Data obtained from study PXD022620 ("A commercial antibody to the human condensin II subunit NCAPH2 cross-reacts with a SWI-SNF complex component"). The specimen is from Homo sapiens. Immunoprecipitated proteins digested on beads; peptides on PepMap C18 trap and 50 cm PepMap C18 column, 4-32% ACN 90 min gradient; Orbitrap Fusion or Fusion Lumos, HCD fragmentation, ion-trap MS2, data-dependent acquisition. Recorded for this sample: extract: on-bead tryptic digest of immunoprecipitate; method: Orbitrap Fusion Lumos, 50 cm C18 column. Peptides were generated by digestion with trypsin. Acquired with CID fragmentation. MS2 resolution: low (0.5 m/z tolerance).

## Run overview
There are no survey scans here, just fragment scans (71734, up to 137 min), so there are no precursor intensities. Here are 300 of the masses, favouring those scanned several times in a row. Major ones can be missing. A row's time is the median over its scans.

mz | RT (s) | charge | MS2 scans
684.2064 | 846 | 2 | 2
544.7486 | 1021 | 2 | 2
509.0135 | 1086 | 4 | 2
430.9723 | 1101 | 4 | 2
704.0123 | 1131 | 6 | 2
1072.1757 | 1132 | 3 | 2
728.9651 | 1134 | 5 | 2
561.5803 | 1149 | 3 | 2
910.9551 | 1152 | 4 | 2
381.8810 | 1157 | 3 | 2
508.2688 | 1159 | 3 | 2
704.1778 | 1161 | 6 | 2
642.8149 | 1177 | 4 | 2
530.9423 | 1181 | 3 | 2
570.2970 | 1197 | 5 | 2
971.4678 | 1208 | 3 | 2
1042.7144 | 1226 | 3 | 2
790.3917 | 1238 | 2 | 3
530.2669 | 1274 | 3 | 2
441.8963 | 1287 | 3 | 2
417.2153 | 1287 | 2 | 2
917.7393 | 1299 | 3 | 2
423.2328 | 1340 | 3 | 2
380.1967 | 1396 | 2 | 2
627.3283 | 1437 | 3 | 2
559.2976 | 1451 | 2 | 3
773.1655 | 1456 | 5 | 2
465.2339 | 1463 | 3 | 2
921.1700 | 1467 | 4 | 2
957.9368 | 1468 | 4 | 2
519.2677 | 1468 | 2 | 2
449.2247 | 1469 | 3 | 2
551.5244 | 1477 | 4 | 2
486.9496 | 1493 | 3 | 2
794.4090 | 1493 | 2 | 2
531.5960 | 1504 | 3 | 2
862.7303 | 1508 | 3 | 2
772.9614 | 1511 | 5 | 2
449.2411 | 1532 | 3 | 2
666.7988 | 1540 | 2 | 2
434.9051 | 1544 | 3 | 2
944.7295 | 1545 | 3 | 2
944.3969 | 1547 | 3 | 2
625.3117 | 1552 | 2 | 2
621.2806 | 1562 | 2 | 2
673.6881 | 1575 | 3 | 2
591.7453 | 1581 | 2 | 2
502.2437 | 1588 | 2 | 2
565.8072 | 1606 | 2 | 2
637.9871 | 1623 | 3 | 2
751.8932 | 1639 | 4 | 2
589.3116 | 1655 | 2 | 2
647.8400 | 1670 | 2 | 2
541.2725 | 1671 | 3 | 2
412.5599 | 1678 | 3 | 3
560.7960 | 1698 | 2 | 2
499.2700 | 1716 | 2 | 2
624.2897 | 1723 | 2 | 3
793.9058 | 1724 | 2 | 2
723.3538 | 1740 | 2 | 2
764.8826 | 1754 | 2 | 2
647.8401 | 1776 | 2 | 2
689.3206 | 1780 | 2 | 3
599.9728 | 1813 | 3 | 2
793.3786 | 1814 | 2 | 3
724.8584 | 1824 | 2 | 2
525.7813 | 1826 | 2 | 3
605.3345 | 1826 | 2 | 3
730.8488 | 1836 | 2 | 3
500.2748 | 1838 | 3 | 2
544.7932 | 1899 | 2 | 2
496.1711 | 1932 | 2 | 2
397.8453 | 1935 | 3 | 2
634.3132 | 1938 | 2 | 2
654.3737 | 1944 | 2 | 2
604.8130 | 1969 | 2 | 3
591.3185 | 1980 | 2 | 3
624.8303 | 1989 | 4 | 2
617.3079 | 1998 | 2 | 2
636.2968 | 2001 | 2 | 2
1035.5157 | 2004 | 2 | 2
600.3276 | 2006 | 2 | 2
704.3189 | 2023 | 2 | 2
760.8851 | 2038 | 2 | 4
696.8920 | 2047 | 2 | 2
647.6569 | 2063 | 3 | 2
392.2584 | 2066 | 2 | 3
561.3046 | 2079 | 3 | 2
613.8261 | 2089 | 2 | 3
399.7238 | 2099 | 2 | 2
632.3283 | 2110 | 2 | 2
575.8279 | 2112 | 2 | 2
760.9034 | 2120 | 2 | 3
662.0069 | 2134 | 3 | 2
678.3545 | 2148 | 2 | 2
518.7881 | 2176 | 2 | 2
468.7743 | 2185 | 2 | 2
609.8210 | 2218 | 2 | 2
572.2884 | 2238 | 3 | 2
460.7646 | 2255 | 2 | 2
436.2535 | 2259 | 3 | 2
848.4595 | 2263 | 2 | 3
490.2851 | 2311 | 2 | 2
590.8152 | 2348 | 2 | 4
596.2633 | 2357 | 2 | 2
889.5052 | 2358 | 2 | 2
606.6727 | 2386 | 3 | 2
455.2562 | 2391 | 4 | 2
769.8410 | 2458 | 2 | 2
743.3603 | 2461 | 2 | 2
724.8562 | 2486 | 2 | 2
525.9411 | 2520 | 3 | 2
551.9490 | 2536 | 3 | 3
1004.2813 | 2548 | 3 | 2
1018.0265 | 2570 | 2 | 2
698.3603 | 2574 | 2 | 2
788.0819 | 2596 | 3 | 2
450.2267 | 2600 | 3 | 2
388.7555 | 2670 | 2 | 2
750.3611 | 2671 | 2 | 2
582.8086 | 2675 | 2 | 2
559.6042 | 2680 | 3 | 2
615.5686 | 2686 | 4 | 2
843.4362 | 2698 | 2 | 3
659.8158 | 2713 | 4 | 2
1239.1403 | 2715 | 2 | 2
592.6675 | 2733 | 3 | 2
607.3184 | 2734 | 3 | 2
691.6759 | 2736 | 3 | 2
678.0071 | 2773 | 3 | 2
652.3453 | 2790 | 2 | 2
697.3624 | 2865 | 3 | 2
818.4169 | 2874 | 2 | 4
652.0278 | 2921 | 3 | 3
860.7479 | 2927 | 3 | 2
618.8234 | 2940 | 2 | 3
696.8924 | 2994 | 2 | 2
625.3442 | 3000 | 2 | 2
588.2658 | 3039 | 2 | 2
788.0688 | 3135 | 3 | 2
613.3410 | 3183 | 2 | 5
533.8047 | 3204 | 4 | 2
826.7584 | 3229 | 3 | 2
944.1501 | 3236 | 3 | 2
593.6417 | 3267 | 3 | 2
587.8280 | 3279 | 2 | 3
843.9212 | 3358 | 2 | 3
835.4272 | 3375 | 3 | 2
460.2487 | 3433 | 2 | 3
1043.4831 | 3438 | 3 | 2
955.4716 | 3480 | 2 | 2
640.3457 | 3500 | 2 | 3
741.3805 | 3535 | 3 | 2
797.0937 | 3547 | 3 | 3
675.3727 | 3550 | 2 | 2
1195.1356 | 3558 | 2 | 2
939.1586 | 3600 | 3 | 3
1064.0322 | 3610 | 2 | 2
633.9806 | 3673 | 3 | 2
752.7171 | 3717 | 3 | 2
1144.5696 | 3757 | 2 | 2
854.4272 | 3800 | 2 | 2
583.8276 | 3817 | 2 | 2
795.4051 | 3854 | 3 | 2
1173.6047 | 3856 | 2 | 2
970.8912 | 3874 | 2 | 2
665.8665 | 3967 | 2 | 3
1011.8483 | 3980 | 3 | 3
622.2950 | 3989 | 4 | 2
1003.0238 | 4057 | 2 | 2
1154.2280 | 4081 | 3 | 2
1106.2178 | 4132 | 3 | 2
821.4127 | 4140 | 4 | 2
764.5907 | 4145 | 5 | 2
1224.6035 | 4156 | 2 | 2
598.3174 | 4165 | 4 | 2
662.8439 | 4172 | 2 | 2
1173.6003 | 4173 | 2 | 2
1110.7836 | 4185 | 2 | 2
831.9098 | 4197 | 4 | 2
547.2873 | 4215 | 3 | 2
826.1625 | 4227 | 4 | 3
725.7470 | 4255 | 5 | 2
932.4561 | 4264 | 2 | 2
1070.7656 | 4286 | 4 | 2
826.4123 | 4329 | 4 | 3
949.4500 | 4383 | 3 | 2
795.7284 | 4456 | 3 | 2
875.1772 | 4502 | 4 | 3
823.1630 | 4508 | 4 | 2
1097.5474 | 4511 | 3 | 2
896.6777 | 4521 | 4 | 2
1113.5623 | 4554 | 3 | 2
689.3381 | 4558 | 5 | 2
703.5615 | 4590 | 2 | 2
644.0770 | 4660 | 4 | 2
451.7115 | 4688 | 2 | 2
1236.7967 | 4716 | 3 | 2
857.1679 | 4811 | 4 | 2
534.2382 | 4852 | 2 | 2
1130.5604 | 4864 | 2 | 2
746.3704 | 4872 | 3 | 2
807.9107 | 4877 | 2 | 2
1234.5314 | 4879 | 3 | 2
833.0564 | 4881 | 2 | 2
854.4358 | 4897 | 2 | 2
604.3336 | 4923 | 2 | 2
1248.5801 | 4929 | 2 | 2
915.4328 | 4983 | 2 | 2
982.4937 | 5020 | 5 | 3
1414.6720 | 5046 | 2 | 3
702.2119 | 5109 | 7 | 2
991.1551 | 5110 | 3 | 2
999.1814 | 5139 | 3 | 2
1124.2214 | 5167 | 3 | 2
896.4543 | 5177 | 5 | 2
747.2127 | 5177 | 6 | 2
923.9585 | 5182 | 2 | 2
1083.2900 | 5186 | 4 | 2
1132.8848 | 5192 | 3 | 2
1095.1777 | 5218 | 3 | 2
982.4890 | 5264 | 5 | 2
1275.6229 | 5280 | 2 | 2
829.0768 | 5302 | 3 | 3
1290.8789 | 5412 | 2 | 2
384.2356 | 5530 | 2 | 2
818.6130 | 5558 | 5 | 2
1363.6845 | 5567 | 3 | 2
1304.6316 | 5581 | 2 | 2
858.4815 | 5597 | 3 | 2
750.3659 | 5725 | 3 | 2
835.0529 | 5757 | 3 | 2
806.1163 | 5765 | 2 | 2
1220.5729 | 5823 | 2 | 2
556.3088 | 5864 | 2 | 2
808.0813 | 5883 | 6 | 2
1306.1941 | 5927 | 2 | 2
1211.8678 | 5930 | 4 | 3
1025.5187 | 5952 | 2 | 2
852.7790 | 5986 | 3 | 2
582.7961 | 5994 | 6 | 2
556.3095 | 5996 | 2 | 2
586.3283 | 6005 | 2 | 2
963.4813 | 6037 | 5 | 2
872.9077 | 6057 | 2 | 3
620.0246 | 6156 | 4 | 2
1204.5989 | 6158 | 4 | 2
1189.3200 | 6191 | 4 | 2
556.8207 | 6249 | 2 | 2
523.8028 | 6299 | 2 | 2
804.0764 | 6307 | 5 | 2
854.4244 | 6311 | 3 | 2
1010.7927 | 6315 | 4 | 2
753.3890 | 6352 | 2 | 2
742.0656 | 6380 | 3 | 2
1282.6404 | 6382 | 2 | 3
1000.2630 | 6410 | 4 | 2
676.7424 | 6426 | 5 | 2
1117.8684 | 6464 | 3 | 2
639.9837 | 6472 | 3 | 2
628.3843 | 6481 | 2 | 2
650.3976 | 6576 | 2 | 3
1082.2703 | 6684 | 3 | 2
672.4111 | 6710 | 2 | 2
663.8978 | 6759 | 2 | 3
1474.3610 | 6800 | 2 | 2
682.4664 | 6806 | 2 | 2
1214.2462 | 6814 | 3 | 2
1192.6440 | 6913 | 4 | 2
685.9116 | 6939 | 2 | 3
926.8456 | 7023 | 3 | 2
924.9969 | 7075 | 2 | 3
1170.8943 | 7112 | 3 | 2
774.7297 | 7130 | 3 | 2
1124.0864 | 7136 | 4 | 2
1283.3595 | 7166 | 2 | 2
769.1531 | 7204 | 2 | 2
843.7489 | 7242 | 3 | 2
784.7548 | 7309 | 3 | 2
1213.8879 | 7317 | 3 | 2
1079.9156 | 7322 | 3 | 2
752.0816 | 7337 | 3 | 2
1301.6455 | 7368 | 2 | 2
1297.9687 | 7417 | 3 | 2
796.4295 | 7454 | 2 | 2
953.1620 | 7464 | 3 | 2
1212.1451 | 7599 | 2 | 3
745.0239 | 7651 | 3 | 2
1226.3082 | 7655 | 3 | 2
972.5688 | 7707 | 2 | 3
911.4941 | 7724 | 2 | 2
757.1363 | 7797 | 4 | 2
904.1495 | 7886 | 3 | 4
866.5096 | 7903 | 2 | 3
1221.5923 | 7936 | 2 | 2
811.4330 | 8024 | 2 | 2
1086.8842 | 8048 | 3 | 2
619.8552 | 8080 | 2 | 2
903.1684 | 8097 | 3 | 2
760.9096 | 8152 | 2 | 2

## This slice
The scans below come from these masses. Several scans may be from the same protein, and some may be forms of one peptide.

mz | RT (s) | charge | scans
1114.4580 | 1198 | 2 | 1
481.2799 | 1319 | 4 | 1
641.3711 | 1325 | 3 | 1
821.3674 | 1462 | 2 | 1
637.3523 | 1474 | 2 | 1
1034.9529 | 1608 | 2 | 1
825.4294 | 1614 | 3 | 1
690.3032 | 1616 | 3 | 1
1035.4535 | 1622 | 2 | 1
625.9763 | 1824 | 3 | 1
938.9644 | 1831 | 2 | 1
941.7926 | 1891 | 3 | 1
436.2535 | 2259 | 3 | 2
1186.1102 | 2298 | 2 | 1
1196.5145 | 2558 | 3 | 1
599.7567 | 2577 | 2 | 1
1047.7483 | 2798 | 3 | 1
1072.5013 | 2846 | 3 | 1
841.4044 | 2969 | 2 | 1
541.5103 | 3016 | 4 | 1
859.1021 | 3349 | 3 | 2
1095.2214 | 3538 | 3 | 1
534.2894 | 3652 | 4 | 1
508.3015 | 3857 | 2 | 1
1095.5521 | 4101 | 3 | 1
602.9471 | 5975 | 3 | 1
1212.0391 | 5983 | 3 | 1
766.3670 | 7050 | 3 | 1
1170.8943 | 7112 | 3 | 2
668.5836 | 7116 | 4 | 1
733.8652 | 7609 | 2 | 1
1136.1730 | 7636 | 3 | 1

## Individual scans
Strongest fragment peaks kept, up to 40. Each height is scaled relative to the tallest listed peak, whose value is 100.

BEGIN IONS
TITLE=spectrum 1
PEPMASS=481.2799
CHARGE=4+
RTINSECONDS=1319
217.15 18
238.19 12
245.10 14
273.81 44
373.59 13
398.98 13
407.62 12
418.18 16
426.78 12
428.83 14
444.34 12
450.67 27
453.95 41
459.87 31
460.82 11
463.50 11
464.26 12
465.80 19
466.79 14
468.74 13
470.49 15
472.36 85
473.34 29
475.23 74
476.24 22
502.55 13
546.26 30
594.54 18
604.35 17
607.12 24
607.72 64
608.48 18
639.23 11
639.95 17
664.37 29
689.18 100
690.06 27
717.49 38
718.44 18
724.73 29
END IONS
Marked peaks:
- 418.18: y3
- 475.23: y4
- 546.26: y5
- 273.81: y5^2+
- 689.18: b12^2+
- 459.87: b12^3+
- 724.73: b13^2+
- 476.24: y4 M+1
Peptide matches:
  FLLNKKPHVVTVAGENR - 90%
Source protein: Transcription elongation factor SPT6 (SUPT6H, Q7KZ85)

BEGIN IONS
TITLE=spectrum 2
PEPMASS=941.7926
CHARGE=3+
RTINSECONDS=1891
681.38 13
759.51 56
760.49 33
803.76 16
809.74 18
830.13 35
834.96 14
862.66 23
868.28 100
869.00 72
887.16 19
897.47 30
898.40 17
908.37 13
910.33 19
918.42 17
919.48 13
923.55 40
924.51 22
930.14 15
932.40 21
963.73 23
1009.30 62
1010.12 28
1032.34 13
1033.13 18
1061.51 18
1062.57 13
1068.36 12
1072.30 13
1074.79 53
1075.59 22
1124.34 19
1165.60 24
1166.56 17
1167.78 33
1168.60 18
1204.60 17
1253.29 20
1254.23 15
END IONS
Marked peaks:
- 759.51: y7
- 1061.51: y10
- 963.73: y19^2+
- 1204.60: y23^2+
- 1253.29: y24^2+
- 868.28: y25^3+
- 897.47: b8
- 1032.34: b20^2+
- 681.38: b6 or y13^2+
- 760.49: y7 M+1
- 898.40: b8 M+1
- 1062.57: y10 M+1
Peptide matches:
  YGPPHETDGHGLAEATQSSKPGSVMLR with an M+1 precursor - 90%
Source protein: Transcription factor 20 (TCF20, Q9UGU0)

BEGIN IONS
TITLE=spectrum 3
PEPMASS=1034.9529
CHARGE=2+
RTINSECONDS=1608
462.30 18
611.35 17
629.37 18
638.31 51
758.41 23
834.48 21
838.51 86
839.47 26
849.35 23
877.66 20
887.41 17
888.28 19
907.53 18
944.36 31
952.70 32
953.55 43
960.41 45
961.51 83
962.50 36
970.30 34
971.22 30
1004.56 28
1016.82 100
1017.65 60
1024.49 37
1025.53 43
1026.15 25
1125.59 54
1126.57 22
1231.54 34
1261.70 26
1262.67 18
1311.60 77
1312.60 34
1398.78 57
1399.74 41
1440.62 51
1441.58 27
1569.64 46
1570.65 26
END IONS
Marked peaks:
- 638.31: y6
- 838.51: y8
- 953.55: y9
- 1024.49: y10
- 1125.59: y11
- 1311.60: y13
- 1440.62: y14
- 1569.64: y15
- 849.35: y16^2+
- 629.37: b6
- 758.41: b7
- 944.36: b9
- 1231.54: b12
- 611.35: b6-H2O
- 1026.15: precursor-H2O^2+
- 839.47: y8 M+1
- 1126.57: y11 M+1
- 1312.60: y13 M+1
- 1441.58: y14 M+1
- 1570.65: y15 M+1
Peptide matches:
  AGNEKEEGETADTVGCCSLR - 90%
Source protein: DNA topoisomerase 1 (TOP1, P11387)

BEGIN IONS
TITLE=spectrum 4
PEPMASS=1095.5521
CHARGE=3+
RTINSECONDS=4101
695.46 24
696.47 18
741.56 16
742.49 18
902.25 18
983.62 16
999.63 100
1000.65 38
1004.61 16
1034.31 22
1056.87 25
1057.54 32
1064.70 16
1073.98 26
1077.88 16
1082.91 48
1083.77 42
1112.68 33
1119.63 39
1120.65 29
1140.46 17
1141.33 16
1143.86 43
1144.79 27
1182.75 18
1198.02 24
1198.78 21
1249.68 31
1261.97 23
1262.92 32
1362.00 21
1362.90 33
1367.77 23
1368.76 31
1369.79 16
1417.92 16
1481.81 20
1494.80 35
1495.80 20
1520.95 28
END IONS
Marked peaks:
- 902.25: y16^2+
- 1064.70: y19^2+
- 983.62: b9
- 1367.77: b13
- 1262.92: b24-H2O^2+
- 742.49: y13^2+ or y20-H2O^3+
Peptide matches:
  THLGHLLNPGDLVLGFDLANCNLNDEHVNK with an M+2 precursor - 60%
  THLGHLLN[+0.9840]PGDLVLGFDLANCNLNDEHVNK with an M+1 precursor - 5%
A deamidated peptide is hard to tell from a heavier isotope of the unmodified one.
Source protein: 60S ribosomal export protein NMD3 (NMD3, Q96D46), if the peptide is right

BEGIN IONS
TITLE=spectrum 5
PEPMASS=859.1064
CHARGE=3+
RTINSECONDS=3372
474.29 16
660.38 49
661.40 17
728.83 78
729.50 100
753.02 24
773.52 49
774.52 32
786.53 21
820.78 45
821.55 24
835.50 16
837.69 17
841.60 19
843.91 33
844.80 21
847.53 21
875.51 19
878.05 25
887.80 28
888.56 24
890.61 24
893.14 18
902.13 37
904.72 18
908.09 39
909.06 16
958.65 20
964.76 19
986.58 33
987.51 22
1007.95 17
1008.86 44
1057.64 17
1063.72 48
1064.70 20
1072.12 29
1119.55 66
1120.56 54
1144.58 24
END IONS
Marked peaks:
- 728.83: y13^2+
- 964.76: y18^2+
- 753.02: y21^3+
- 786.53: y7 or y14^2+
Peptide matches:
  QCSSLQTAIADAEQRGELALKDAR with an M+1 precursor - 55%
Source protein: Keratin, type II cytoskeletal 75 (KRT75, O95678) (or a close relative), a common contaminant, if the peptide is right

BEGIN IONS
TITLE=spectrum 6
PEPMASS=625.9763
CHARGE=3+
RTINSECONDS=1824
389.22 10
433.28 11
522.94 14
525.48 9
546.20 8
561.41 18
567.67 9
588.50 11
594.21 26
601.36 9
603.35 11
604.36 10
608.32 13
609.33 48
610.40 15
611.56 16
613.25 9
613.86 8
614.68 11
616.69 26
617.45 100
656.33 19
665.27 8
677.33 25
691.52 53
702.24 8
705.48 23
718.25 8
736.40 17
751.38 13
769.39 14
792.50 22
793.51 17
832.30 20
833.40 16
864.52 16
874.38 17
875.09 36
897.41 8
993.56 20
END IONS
Marked peaks:
- 525.48: y4
- 769.39: y6
- 897.41: y7
- 522.94: y8^2+
- 874.38: y14^2+
- 832.30: b7
- 751.38: y6-H2O
- 389.22: b3-NH3
- 601.36: b5-NH3
- 702.24: b6-NH3
Peptide matches:
  KYNPDTLFQDESYKK - 99%
Source protein: Chromodomain-helicase-DNA-binding protein 8 (CHD8, Q9HCK8)

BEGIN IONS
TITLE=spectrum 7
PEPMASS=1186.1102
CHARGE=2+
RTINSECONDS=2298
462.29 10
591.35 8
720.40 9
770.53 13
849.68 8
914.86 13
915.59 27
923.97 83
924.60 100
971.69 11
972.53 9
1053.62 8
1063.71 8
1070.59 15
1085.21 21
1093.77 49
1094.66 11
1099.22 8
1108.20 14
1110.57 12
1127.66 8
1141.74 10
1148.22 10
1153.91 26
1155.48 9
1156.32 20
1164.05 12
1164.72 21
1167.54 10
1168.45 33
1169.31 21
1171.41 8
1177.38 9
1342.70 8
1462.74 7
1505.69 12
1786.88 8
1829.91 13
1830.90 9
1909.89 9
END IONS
Marked peaks:
- 462.29: y4
- 591.35: y5
- 720.40: y6
- 1070.59: y9
- 1127.66: y10
- 923.97: y16^2+
- 1093.77: y19^2+
- 849.68: b8
- 1909.89: b17
- 1099.22: b20^2+
- 1053.62: y9-NH3
- 1110.57: y10-NH3
- 1342.70: y12-NH3
- 1505.69: y13-NH3
- 1829.91: y16-NH3
- 1177.38: precursor-H2O^2+
- 1830.90: y16-NH3 M+1
Peptide matches:
  GQPLEPKVYTMGPPREELSSR - 90%

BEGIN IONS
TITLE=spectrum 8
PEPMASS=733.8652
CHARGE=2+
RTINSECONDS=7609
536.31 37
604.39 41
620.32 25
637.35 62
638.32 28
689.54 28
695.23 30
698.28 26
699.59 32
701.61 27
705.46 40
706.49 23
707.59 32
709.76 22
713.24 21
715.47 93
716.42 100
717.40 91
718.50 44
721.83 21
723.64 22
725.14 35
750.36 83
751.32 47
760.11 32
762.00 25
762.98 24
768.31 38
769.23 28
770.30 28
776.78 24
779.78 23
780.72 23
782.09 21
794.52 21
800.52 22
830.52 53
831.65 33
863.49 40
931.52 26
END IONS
Marked peaks:
- 536.31: y4
- 637.35: y5
- 750.36: y6
- 863.49: y7
- 604.39: b5
- 830.52: b7
- 931.52: b8
- 725.14: precursor-H2O^2+
- 638.32: y5 M+1
- 751.32: y6 M+1
- 831.65: b7 M+1
Peptide matches:
  DLFDLILTCEER - 90%
Source protein: RNA polymerase II subunit A C-terminal domain phosphatase SSU72 (SSU72, Q9NP77)

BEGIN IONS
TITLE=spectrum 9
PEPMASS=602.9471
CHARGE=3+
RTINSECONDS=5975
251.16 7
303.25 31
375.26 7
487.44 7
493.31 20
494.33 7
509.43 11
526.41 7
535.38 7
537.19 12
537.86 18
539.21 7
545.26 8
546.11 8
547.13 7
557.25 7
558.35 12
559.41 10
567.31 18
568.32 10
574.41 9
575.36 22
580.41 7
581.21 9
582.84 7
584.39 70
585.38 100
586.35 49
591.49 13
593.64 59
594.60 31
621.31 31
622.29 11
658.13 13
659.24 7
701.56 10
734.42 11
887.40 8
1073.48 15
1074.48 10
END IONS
Marked peaks:
- 493.31: y4
- 621.31: y5
- 734.42: y6
- 575.36: y9^2+
- 545.26: b5
- 887.40: b8
- 1073.48: b9
- 537.19: b9^2+
- 593.64: b10^2+
- 658.13: b11^2+
- 701.56: b12^2+
- 509.43: y8-H2O^2+
- 494.33: y4 M+1
- 622.29: y5 M+1
- 1074.48: b9 M+1
Peptide matches:
  DPQGFINDWLQSQCR - 90%
Source protein: SWI/SNF-related matrix-associated actin-dependent regulator of chromatin subfamily D member 1 (SMARCD1, Q96GM5)

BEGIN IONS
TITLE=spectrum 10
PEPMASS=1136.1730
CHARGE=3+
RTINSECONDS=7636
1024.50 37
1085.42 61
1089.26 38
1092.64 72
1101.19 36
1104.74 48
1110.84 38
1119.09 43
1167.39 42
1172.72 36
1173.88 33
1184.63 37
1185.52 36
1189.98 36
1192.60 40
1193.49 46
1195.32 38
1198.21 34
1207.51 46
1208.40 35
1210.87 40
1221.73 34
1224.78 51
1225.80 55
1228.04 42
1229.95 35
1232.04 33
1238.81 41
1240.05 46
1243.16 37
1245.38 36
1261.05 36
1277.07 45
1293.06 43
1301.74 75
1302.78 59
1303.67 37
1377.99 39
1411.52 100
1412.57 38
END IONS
Marked peaks:
- 1301.74: y10
- 1024.50: b9
- 1377.99: b24^2+
- 1302.78: y10 M+1
Peptide matches:
  YEEGESEAESITSFMDVSNPFYQLYDTVR - 60%
Source protein: Protein polybromo-1 (PBRM1, Q86U86), if the peptide is right

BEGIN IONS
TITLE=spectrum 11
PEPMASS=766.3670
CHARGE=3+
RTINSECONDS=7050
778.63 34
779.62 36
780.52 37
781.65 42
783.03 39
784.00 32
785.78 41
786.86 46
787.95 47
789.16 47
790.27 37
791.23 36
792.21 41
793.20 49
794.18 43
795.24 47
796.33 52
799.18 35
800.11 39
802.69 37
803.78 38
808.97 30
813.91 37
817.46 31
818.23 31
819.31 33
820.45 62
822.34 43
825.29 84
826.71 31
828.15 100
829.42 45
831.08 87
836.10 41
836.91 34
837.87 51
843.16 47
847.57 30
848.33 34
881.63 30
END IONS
Marked peaks: none
Peptide matches: not identified

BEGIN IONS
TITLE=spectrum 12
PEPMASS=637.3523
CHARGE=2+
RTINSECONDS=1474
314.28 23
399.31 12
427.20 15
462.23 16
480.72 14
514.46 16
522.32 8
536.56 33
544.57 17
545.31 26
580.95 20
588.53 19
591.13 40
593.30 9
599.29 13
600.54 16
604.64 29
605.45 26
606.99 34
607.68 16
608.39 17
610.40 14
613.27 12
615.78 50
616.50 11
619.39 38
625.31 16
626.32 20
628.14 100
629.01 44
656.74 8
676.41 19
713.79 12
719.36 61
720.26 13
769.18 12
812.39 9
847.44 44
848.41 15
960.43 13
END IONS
Marked peaks:
- 462.23: y4
- 591.13: y5
- 719.36: y6
- 847.44: y7
- 960.43: y8
- 480.72: y8^2+
- 545.31: y9^2+
- 580.95: y10^2+
- 314.28: b3
- 427.20: b4
- 812.39: b7
- 399.31: a4
- 628.14: precursor-H2O^2+
- 720.26: y6 M+1
- 848.41: y7 M+1
Peptide matches:
  LAELKQECLAR - 90%
Source protein: SAP domain-containing ribonucleoprotein (SARNP, P82979)

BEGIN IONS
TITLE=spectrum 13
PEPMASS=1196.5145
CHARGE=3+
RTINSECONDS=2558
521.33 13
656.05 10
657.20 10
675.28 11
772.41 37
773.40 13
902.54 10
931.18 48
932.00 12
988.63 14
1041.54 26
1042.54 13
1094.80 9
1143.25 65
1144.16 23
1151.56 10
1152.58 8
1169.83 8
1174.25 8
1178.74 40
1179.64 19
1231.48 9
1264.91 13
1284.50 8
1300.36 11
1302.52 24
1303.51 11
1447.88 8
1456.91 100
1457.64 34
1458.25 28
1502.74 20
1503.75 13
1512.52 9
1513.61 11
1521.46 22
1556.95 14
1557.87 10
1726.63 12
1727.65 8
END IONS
Marked peaks:
- 772.41: y7
- 1041.54: y10
- 521.33: y10^2+
- 656.05: y13^2+
- 902.54: y18^2+
- 931.18: y19^2+
- 988.63: y20^2+
- 1094.80: y22^2+
- 1143.25: y23^2+
- 1178.74: y24^2+
- 1300.36: y27^2+
- 1456.91: y30^2+
- 1521.46: y31^2+
- 1556.95: y32^2+
- 675.28: b8
- 1231.48: b14
- 1302.52: b15
- 1726.63: b19
- 1169.83: y24-H2O^2+
- 1447.88: y30-H2O^2+
- 657.20: b8-H2O
- 1284.50: b15-H2O
- 1264.91: y26^2+ or b28-H2O^2+
- 773.40: y7 M+1
- 1042.54: y10 M+1
- 1303.51: b15 M+1
- 1727.65: b19 M+1
Peptide matches:
  GGGGDMAEPSEAGDAPPDDGPPGELGPDGPDGPEEKGR with an M+1 precursor - 90%
Source protein: U1 small nuclear ribonucleoprotein 70 kDa (SNRNP70, P08621)

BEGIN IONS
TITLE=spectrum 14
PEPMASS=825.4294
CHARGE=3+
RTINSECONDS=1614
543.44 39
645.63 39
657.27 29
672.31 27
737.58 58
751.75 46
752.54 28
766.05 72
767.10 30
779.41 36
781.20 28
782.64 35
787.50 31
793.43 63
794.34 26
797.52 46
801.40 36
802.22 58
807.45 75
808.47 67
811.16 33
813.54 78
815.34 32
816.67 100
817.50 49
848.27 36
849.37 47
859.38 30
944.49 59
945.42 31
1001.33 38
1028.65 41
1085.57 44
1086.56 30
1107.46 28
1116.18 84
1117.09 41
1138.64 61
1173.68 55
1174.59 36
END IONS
Marked peaks:
- 787.50: y8
- 1028.65: y11
- 1085.57: y12
- 645.63: y14^2+
- 737.58: y16^2+
- 766.05: y17^2+
- 1173.68: y28^2+
- 944.49: b12
- 1116.18: b27^2+
- 657.27: y23-H2O^3+
- 672.31: b9-NH3
- 1107.46: b27-H2O^2+ or b27-NH3^2+
- 945.42: b12 M+1
- 1086.56: y12 M+1
Peptide matches:
  KASGSGGGSAALGPSGFGPSGGSGTKLPK - 90%
Source protein: Bromodomain-containing protein 2 (BRD2, P25440)

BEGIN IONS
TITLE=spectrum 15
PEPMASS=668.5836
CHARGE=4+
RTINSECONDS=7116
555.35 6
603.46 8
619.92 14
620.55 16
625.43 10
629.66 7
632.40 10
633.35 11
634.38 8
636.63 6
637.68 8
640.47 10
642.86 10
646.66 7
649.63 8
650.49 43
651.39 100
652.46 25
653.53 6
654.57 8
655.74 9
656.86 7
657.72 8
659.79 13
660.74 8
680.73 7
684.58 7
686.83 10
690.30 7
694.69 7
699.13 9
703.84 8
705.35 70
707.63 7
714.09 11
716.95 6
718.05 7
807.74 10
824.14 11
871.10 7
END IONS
Marked peaks: none
Peptide matches: unassigned

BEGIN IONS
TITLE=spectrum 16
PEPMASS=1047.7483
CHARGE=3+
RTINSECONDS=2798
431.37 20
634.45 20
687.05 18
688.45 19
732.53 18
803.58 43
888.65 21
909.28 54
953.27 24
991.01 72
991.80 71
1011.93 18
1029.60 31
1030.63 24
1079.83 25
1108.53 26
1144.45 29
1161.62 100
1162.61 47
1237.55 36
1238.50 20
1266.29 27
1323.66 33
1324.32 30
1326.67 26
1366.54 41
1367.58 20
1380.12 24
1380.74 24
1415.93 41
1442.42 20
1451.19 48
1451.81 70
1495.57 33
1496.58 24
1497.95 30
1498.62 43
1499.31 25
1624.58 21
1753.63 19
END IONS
Marked peaks:
- 431.37: y4
- 688.45: y6
- 803.58: y7
- 1161.62: y10
- 888.65: y15^2+
- 953.27: y16^2+
- 1497.95: y25^2+
- 634.45: b5
- 1108.53: b9
- 1237.55: b10
- 1366.54: b11
- 1495.57: b12
- 1624.58: b13
- 1753.63: b14
- 991.01: b16^2+
- 1162.61: y10 M+1
- 1238.50: b10 M+1
- 1367.58: b11 M+1
- 1496.58: b12 M+1
Peptide matches:
  FVEEEDDDEEEEEENLDDQDEQGNLK - 90%
Source protein: Transcription elongation factor SPT6 (SUPT6H, Q7KZ85)

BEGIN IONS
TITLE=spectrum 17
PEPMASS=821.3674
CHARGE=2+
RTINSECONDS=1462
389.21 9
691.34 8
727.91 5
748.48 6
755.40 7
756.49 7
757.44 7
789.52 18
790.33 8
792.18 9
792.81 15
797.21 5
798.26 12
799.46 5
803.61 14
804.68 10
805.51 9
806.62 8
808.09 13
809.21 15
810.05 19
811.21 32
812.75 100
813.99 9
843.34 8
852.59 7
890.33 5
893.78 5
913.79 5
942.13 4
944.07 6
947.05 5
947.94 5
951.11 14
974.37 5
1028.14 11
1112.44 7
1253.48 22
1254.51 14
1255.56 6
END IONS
Marked peaks:
- 1253.48: y12
- 389.21: b3
- 812.75: precursor-H2O^2+
- 1254.51: y12 M+1
Peptide matches:
  M[+15.9949]LQPCGPPADKPEEN - 60%
Source protein: Splicing factor 3B subunit 5 (SF3B5, Q9BWJ5), if the peptide is right

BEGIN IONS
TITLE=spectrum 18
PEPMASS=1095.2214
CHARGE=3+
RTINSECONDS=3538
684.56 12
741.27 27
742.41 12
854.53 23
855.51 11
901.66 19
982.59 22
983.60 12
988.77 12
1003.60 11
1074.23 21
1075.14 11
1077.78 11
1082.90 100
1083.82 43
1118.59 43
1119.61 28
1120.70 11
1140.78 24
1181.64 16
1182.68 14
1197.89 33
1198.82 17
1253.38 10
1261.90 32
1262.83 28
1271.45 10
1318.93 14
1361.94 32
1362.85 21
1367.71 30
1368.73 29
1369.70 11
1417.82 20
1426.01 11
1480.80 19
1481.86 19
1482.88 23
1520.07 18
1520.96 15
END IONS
Marked peaks:
- 741.27: y6
- 1367.71: b13
- 684.56: b13^2+
- 1480.80: b14
- 742.41: y6 M+1
- 1368.73: b13 M+1
- 1481.86: b14 M+1
Peptide matches:
  THLGHLLNPGDLVLGFDLANCNLNDEHVNK with an M+1 precursor - 90%
Source protein: 60S ribosomal export protein NMD3 (NMD3, Q96D46)

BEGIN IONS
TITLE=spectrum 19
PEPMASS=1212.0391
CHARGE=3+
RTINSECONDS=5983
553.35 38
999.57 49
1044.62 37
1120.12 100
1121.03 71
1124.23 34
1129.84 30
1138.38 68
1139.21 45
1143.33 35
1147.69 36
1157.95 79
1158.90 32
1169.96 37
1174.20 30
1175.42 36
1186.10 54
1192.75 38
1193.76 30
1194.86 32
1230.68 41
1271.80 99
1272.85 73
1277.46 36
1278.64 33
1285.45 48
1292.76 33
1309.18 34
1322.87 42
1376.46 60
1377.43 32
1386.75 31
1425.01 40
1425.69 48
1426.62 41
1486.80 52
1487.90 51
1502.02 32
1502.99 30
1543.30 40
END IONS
Marked peaks: none
Peptide matches: no reliable match

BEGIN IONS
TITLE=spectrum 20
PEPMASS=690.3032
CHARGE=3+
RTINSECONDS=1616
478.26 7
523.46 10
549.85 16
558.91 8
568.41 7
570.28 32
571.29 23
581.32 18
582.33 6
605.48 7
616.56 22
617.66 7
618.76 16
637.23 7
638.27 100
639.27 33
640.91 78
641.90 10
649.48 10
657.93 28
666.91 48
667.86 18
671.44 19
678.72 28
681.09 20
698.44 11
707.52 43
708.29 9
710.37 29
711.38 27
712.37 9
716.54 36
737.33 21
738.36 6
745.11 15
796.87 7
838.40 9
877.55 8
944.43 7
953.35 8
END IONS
The same neutral mass as scan 3, at another charge and at about the same time. Shared peaks include that scan's b9, y6, y8 and y9.
Marked peaks:
- 478.26: y4
- 581.32: y5
- 638.27: y6
- 737.33: y7
- 838.40: y8
- 953.35: y9
- 944.43: b9
- 523.46: b10^2+
- 558.91: b11^2+
- 616.56: b12^2+
- 716.54: b14^2+
- 745.11: b15^2+
- 549.85: b11-H2O^2+
- 657.93: b13-H2O^2+
- 707.52: b14-H2O^2+
- 666.91: b13^2+ or y19^3+
- 582.33: y5 M+1
- 639.27: y6 M+1
- 738.36: y7 M+1
Peptide matches:
  AGNEKEEGETADTVGCCSLR - 90%
Source protein: DNA topoisomerase 1 (TOP1, P11387)

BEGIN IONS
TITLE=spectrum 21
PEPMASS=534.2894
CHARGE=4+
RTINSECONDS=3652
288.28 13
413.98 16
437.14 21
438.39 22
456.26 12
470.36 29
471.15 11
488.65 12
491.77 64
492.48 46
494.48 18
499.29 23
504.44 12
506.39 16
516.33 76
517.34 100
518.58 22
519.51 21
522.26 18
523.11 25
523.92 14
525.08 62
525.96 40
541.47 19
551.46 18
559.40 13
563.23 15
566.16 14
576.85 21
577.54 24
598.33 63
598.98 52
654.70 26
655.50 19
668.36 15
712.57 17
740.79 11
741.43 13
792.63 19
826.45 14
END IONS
Marked peaks:
- 288.28: y2
- 516.33: y4
- 541.47: y9^2+
- 598.33: y10^2+
- 437.14: y11^3+
- 712.57: y12^2+
- 740.79: y13^2+
- 494.48: y13^3+
- 792.63: y14^2+
- 438.39: b4
- 551.46: b5
- 826.45: b8
- 413.98: b8^2+
- 470.36: b9^2+
- 576.85: b11^2+
Peptide matches:
  KPLVLCGDLNVAHEEIDLR - 90%
Source protein: DNA repair nuclease/redox regulator APEX1 (APEX1, P27695)

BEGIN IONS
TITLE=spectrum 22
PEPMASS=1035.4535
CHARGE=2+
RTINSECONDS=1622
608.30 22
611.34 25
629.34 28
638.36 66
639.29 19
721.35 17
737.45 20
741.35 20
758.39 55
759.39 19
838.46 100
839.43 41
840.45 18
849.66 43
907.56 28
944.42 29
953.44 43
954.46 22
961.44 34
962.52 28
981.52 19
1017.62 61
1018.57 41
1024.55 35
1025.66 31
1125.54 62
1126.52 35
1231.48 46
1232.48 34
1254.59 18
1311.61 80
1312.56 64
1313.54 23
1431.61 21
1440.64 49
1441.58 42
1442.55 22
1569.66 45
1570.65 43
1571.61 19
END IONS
Marked peaks:
- 638.36: y6
- 737.45: y7
- 838.46: y8
- 953.44: y9
- 1024.55: y10
- 1125.54: y11
- 1254.59: y12
- 1311.61: y13
- 1440.64: y14
- 1569.66: y15
- 849.66: y16^2+
- 629.34: b6
- 758.39: b7
- 944.42: b9
- 1231.48: b12
- 1431.61: b14
- 611.34: b6-H2O
- 741.35: b7-NH3
- 639.29: y6 M+1
- 759.39: b7 M+1
- 839.43: y8 M+1
- 954.46: y9 M+1
- 1126.52: y11 M+1
- 1232.48: b12 M+1
- 1312.56: y13 M+1
- 1441.58: y14 M+1
- 1570.65: y15 M+1
Peptide matches:
  AGNEKEEGETADTVGCCSLR with an M+1 precursor - 90%
Source protein: DNA topoisomerase 1 (TOP1, P11387)

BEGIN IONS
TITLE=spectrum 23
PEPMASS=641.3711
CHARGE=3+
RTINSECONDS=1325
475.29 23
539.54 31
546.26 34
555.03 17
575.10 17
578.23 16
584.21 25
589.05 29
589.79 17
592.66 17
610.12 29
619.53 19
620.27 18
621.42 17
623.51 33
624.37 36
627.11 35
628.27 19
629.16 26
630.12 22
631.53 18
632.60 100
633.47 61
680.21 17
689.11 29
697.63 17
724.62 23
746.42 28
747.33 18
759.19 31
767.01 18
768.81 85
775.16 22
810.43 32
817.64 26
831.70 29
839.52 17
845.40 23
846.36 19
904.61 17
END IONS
Same neutral mass as scan 1, in a different charge state and at about the same time. Shared peaks include scan 1's b12^2+, b13^2+, y4 and y5.
Marked peaks:
- 475.29: y4
- 546.26: y5
- 746.42: y7
- 845.40: y8
- 589.79: y11^2+
- 775.16: y14^2+
- 831.70: y15^2+
- 539.54: b9^2+
- 589.05: b10^2+
- 689.11: b12^2+
- 724.62: b13^2+
- 817.64: b15^2+
Peptide matches:
  FLLNKKPHVVTVAGENR - 99%
Source protein: Transcription elongation factor SPT6 (SUPT6H, Q7KZ85)

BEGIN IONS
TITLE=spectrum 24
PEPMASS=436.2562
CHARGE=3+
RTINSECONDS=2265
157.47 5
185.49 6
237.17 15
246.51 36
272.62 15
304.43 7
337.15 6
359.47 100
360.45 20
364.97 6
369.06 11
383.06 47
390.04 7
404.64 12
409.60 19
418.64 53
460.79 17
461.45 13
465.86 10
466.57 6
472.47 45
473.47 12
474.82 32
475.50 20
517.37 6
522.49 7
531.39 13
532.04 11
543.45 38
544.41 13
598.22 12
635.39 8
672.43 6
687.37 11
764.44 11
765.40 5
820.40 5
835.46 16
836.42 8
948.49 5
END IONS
Marked peaks:
- 246.51: y2
- 359.47: y3
- 472.47: y4
- 460.79: y8^2+
- 835.46: b8
- 418.64: b8^2+
- 948.49: b9
- 474.82: b9^2+
- 531.39: b10^2+
- 409.60: b8-H2O^2+
- 465.86: b9-H2O^2+
- 522.49: b10-H2O^2+
- 360.45: y3 M+1
- 473.47: y4 M+1
- 836.42: b8 M+1
Peptide matches:
  VGDDVLVHLLAR - 98%
Source protein: Telomerase reverse transcriptase (TERT, O14746)

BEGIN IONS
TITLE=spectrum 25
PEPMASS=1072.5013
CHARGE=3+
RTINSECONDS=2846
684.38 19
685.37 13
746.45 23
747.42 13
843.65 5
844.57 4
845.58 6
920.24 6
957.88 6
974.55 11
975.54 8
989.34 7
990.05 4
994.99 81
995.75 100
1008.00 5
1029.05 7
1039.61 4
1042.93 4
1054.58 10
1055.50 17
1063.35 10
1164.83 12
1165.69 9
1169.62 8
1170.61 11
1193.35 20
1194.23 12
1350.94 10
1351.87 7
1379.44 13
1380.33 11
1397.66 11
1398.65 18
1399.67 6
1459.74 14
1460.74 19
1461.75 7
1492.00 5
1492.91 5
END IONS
Marked peaks:
- 843.65: y16^2+
- 957.88: y19^2+
- 1164.83: y23^2+
- 1193.35: y24^2+
- 1350.94: y27^2+
- 1379.44: y28^2+
- 1492.00: y30^2+
- 994.99: y30^3+
- 1063.35: b11-H2O
- 1397.66: b15-H2O
- 1398.65: b15-NH3
- 1399.67: b15-NH3 M+1
Peptide matches:
  MTPQGPSMGPPGYGGNPSVRPGLAQSGMDQSR with an M+1 precursor - 35%
  MTPQGPSMGPPGYGGN[Deamidated]PSVRPGLAQSGMDQSR - 10%
  MTPQGPSMGPPGYGGNPSVRPGLAQ[Deamidated]SGMDQSR - 5%
  MTPQGPSMGPPGYGGNPSVRPGLAQSGMDQ[Deamidated]SR - 5%
Source protein: SWI/SNF-related matrix-associated actin-dependent regulator of chromatin subfamily D member 1 (SMARCD1, Q96GM5), if the peptide is right

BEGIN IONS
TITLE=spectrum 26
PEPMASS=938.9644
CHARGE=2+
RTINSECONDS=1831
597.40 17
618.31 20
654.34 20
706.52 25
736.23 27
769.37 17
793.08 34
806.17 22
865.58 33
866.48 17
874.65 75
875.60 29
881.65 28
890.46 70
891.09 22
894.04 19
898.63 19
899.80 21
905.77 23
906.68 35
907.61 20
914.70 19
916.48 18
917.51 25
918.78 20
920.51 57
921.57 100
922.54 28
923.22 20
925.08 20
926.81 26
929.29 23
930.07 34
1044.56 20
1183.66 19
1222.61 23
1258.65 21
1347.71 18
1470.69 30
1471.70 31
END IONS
Marked peaks:
- 654.34: y5
- 769.37: y6
- 1044.56: y8
- 1258.65: y10
- 1470.69: y12
- 793.08: y13^2+
- 874.65: y14^2+
- 618.31: b5
- 1222.61: b10
- 865.58: b14^2+ or y14-H2O^2+
- 929.29: precursor-H2O^2+
- 1471.70: y12 M+1
Peptide matches:
  KYNPDTLFQDESYKK with an M+1 precursor - 99%
Source protein: Chromodomain-helicase-DNA-binding protein 8 (CHD8, Q9HCK8)

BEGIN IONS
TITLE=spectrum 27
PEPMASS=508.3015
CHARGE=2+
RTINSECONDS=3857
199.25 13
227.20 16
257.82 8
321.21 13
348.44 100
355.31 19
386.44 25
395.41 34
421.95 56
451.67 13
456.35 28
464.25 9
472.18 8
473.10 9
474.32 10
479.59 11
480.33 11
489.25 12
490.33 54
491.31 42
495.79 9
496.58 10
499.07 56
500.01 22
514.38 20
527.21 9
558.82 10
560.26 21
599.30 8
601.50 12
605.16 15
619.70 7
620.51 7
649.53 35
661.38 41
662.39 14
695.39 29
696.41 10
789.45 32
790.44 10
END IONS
Marked peaks:
- 514.38: y4
- 257.82: y4^2+
- 661.38: y5
- 789.45: y6
- 395.41: y6^2+
- 227.20: b2
- 355.31: b3
- 599.30: b5
- 199.25: a2
- 474.32: a4
- 499.07: precursor-H2O^2+
- 662.39: y5 M+1
- 790.44: y6 M+1
Peptide matches:
  LLQFPELR - 80%
Source protein: E1A-binding protein p400 (EP400, Q96L91), if the peptide is right

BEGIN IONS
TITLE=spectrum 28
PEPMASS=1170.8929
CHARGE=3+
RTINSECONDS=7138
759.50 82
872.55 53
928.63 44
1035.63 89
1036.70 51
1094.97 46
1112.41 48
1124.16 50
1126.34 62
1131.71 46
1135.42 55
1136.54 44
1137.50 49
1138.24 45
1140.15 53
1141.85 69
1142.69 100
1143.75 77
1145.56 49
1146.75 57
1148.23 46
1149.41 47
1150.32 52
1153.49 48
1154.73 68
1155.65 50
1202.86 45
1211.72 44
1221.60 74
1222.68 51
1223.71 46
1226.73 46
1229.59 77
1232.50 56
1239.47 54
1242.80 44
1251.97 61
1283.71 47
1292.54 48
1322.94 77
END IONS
Marked peaks:
- 759.50: y6
- 872.55: y7
- 1035.63: y8
- 1221.60: y9
- 928.63: b9
- 1142.69: b11
- 1036.70: y8 M+1
- 1143.75: b11 M+1
- 1222.68: y9 M+1
Peptide matches:
  TPEVTCVVVDVSQDDPEVQFTWYINNEQVR with an M+1 precursor - 65%

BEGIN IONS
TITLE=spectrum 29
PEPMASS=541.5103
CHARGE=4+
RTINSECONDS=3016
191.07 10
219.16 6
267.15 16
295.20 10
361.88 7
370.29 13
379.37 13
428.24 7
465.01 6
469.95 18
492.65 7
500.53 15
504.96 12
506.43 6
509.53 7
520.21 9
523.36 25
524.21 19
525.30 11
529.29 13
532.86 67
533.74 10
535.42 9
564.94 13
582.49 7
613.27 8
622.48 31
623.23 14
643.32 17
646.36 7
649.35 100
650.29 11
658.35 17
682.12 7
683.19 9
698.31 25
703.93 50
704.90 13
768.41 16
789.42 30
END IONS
Marked peaks:
- 465.01: y7^2+
- 500.53: y8^2+
- 564.94: y9^2+
- 622.48: y10^2+
- 703.93: y11^2+
- 469.95: y11^3+
- 649.35: y16^3+
- 698.31: y17^3+
- 219.16: b2
- 379.37: b7^2+
- 191.07: a2
Peptide matches:
  AFTHTAQYDEAISDYFRK - 90%
Source protein: Bifunctional purine biosynthesis protein ATIC (ATIC, P31939)

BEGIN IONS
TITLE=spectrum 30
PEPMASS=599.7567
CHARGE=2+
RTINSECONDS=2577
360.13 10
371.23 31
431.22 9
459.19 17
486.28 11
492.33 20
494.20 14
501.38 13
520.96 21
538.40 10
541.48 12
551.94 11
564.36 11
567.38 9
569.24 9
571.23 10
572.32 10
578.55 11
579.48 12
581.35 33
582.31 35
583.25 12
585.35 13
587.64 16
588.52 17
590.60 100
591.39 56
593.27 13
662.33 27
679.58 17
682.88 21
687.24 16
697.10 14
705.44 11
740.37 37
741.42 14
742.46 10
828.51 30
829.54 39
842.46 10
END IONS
Marked peaks:
- 494.20: y4
- 593.27: y5
- 740.37: y6
- 360.13: b3
- 459.19: b4
- 705.44: b6
- 687.24: b6-H2O
- 431.22: a4
- 590.60: precursor-H2O^2+
- 741.42: y6 M+1
Peptide matches:
  DEDVFVCESR - 90%
Source protein: Protein polybromo-1 (PBRM1, Q86U86)

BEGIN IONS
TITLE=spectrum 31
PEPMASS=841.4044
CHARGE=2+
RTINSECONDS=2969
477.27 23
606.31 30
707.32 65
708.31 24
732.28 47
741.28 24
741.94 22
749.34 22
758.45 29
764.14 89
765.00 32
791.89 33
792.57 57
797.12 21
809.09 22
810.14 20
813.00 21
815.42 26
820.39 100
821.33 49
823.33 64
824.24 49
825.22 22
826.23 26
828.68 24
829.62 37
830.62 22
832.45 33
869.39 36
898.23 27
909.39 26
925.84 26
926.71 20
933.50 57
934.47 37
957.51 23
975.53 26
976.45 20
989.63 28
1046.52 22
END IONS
Marked peaks:
- 477.27: y5
- 606.31: y6
- 707.32: y7
- 820.39: y8
- 933.50: y9
- 1046.52: y10
- 749.34: b7
- 975.53: b9
- 732.28: b7-NH3
- 957.51: b9-H2O
- 832.45: precursor-H2O^2+
- 708.31: y7 M+1
- 821.33: y8 M+1
- 934.47: y9 M+1
- 976.45: b9 M+1
Peptide matches:
  NSTECTLILTEGDSAK - 90%
Source protein: DNA topoisomerase 2-alpha (TOP2A, P11388)

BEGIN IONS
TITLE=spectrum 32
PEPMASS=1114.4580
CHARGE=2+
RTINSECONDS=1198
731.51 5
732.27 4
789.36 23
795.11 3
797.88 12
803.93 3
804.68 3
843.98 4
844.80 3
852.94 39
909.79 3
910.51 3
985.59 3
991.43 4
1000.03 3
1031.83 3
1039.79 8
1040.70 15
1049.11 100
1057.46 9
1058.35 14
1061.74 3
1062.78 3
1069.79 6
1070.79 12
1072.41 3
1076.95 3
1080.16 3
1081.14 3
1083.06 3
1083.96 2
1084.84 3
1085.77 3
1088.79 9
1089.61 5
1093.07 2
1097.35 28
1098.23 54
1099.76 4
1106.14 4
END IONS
Marked peaks:
- 1057.46: y18^2+
- 1098.23: b10
Peptide matches:
  NQGGYDRYSGGNYRDNYDN - 60%
Source protein: RNA-binding protein 3 (RBM3, P98179), if the peptide is right

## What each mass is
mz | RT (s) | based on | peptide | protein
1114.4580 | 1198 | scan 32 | NQGGYDRYSGGNYRDNYDN (uncertain) | RBM3, if the peptide is right
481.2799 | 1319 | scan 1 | FLLNKKPHVVTVAGENR | SUPT6H
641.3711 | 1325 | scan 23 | FLLNKKPHVVTVAGENR | SUPT6H
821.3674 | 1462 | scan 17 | M[+15.9949]LQPCGPPADKPEEN (uncertain) | SF3B5, if the peptide is right
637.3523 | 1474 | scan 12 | LAELKQECLAR | SARNP
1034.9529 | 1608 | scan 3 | AGNEKEEGETADTVGCCSLR | TOP1
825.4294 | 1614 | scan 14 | KASGSGGGSAALGPSGFGPSGGSGTKLPK | BRD2
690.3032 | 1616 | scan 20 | AGNEKEEGETADTVGCCSLR | TOP1
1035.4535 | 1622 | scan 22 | AGNEKEEGETADTVGCCSLR with an M+1 precursor | TOP1
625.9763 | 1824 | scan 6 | KYNPDTLFQDESYKK | CHD8
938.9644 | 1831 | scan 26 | KYNPDTLFQDESYKK with an M+1 precursor | CHD8
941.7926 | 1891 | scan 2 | YGPPHETDGHGLAEATQSSKPGSVMLR with an M+1 precursor | TCF20
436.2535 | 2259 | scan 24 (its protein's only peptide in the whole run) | VGDDVLVHLLAR | TERT (rests on one peptide)
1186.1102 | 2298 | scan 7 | GQPLEPKVYTMGPPREELSSR | -
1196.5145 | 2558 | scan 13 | GGGGDMAEPSEAGDAPPDDGPPGELGPDGPDGPEEKGR with an M+1 precursor | SNRNP70
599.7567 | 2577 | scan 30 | DEDVFVCESR | PBRM1
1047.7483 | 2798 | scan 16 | FVEEEDDDEEEEEENLDDQDEQGNLK | SUPT6H
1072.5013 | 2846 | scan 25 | MTPQGPSMGPPGYGGNPSVRPGLAQSGMDQSR with an M+1 precursor (only a guess) | SMARCD1, if the peptide is right
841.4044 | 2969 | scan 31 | NSTECTLILTEGDSAK | TOP2A
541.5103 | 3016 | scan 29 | AFTHTAQYDEAISDYFRK | ATIC
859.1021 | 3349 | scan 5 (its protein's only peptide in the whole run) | QCSSLQTAIADAEQRGELALKDAR with an M+1 precursor (uncertain) | KRT75 (or a close relative), a contaminant, if the peptide is right (rests on one peptide)
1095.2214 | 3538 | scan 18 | THLGHLLNPGDLVLGFDLANCNLNDEHVNK with an M+1 precursor | NMD3
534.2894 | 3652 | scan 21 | KPLVLCGDLNVAHEEIDLR | APEX1
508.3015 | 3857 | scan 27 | LLQFPELR (uncertain) | EP400, if the peptide is right
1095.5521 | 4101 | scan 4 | THLGHLLNPGDLVLGFDLANCNLNDEHVNK with an M+2 precursor (uncertain) | NMD3, if the peptide is right
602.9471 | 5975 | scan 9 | DPQGFINDWLQSQCR | SMARCD1
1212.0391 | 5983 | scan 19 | unknown | -
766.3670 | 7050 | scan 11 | unknown | -
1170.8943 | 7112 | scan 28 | TPEVTCVVVDVSQDDPEVQFTWYINNEQVR with an M+1 precursor (uncertain) | -
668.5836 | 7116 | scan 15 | unknown | -
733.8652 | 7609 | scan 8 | DLFDLILTCEER | SSU72
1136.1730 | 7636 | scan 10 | YEEGESEAESITSFMDVSNPFYQLYDTVR (uncertain) | PBRM1, if the peptide is right

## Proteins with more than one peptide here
- Scans 1, 16 and 23: 2 peptides of Transcription elongation factor SPT6 (SUPT6H, Q7KZ85). These scans cover residues 30-55 and 839-855 of its 1726 residues.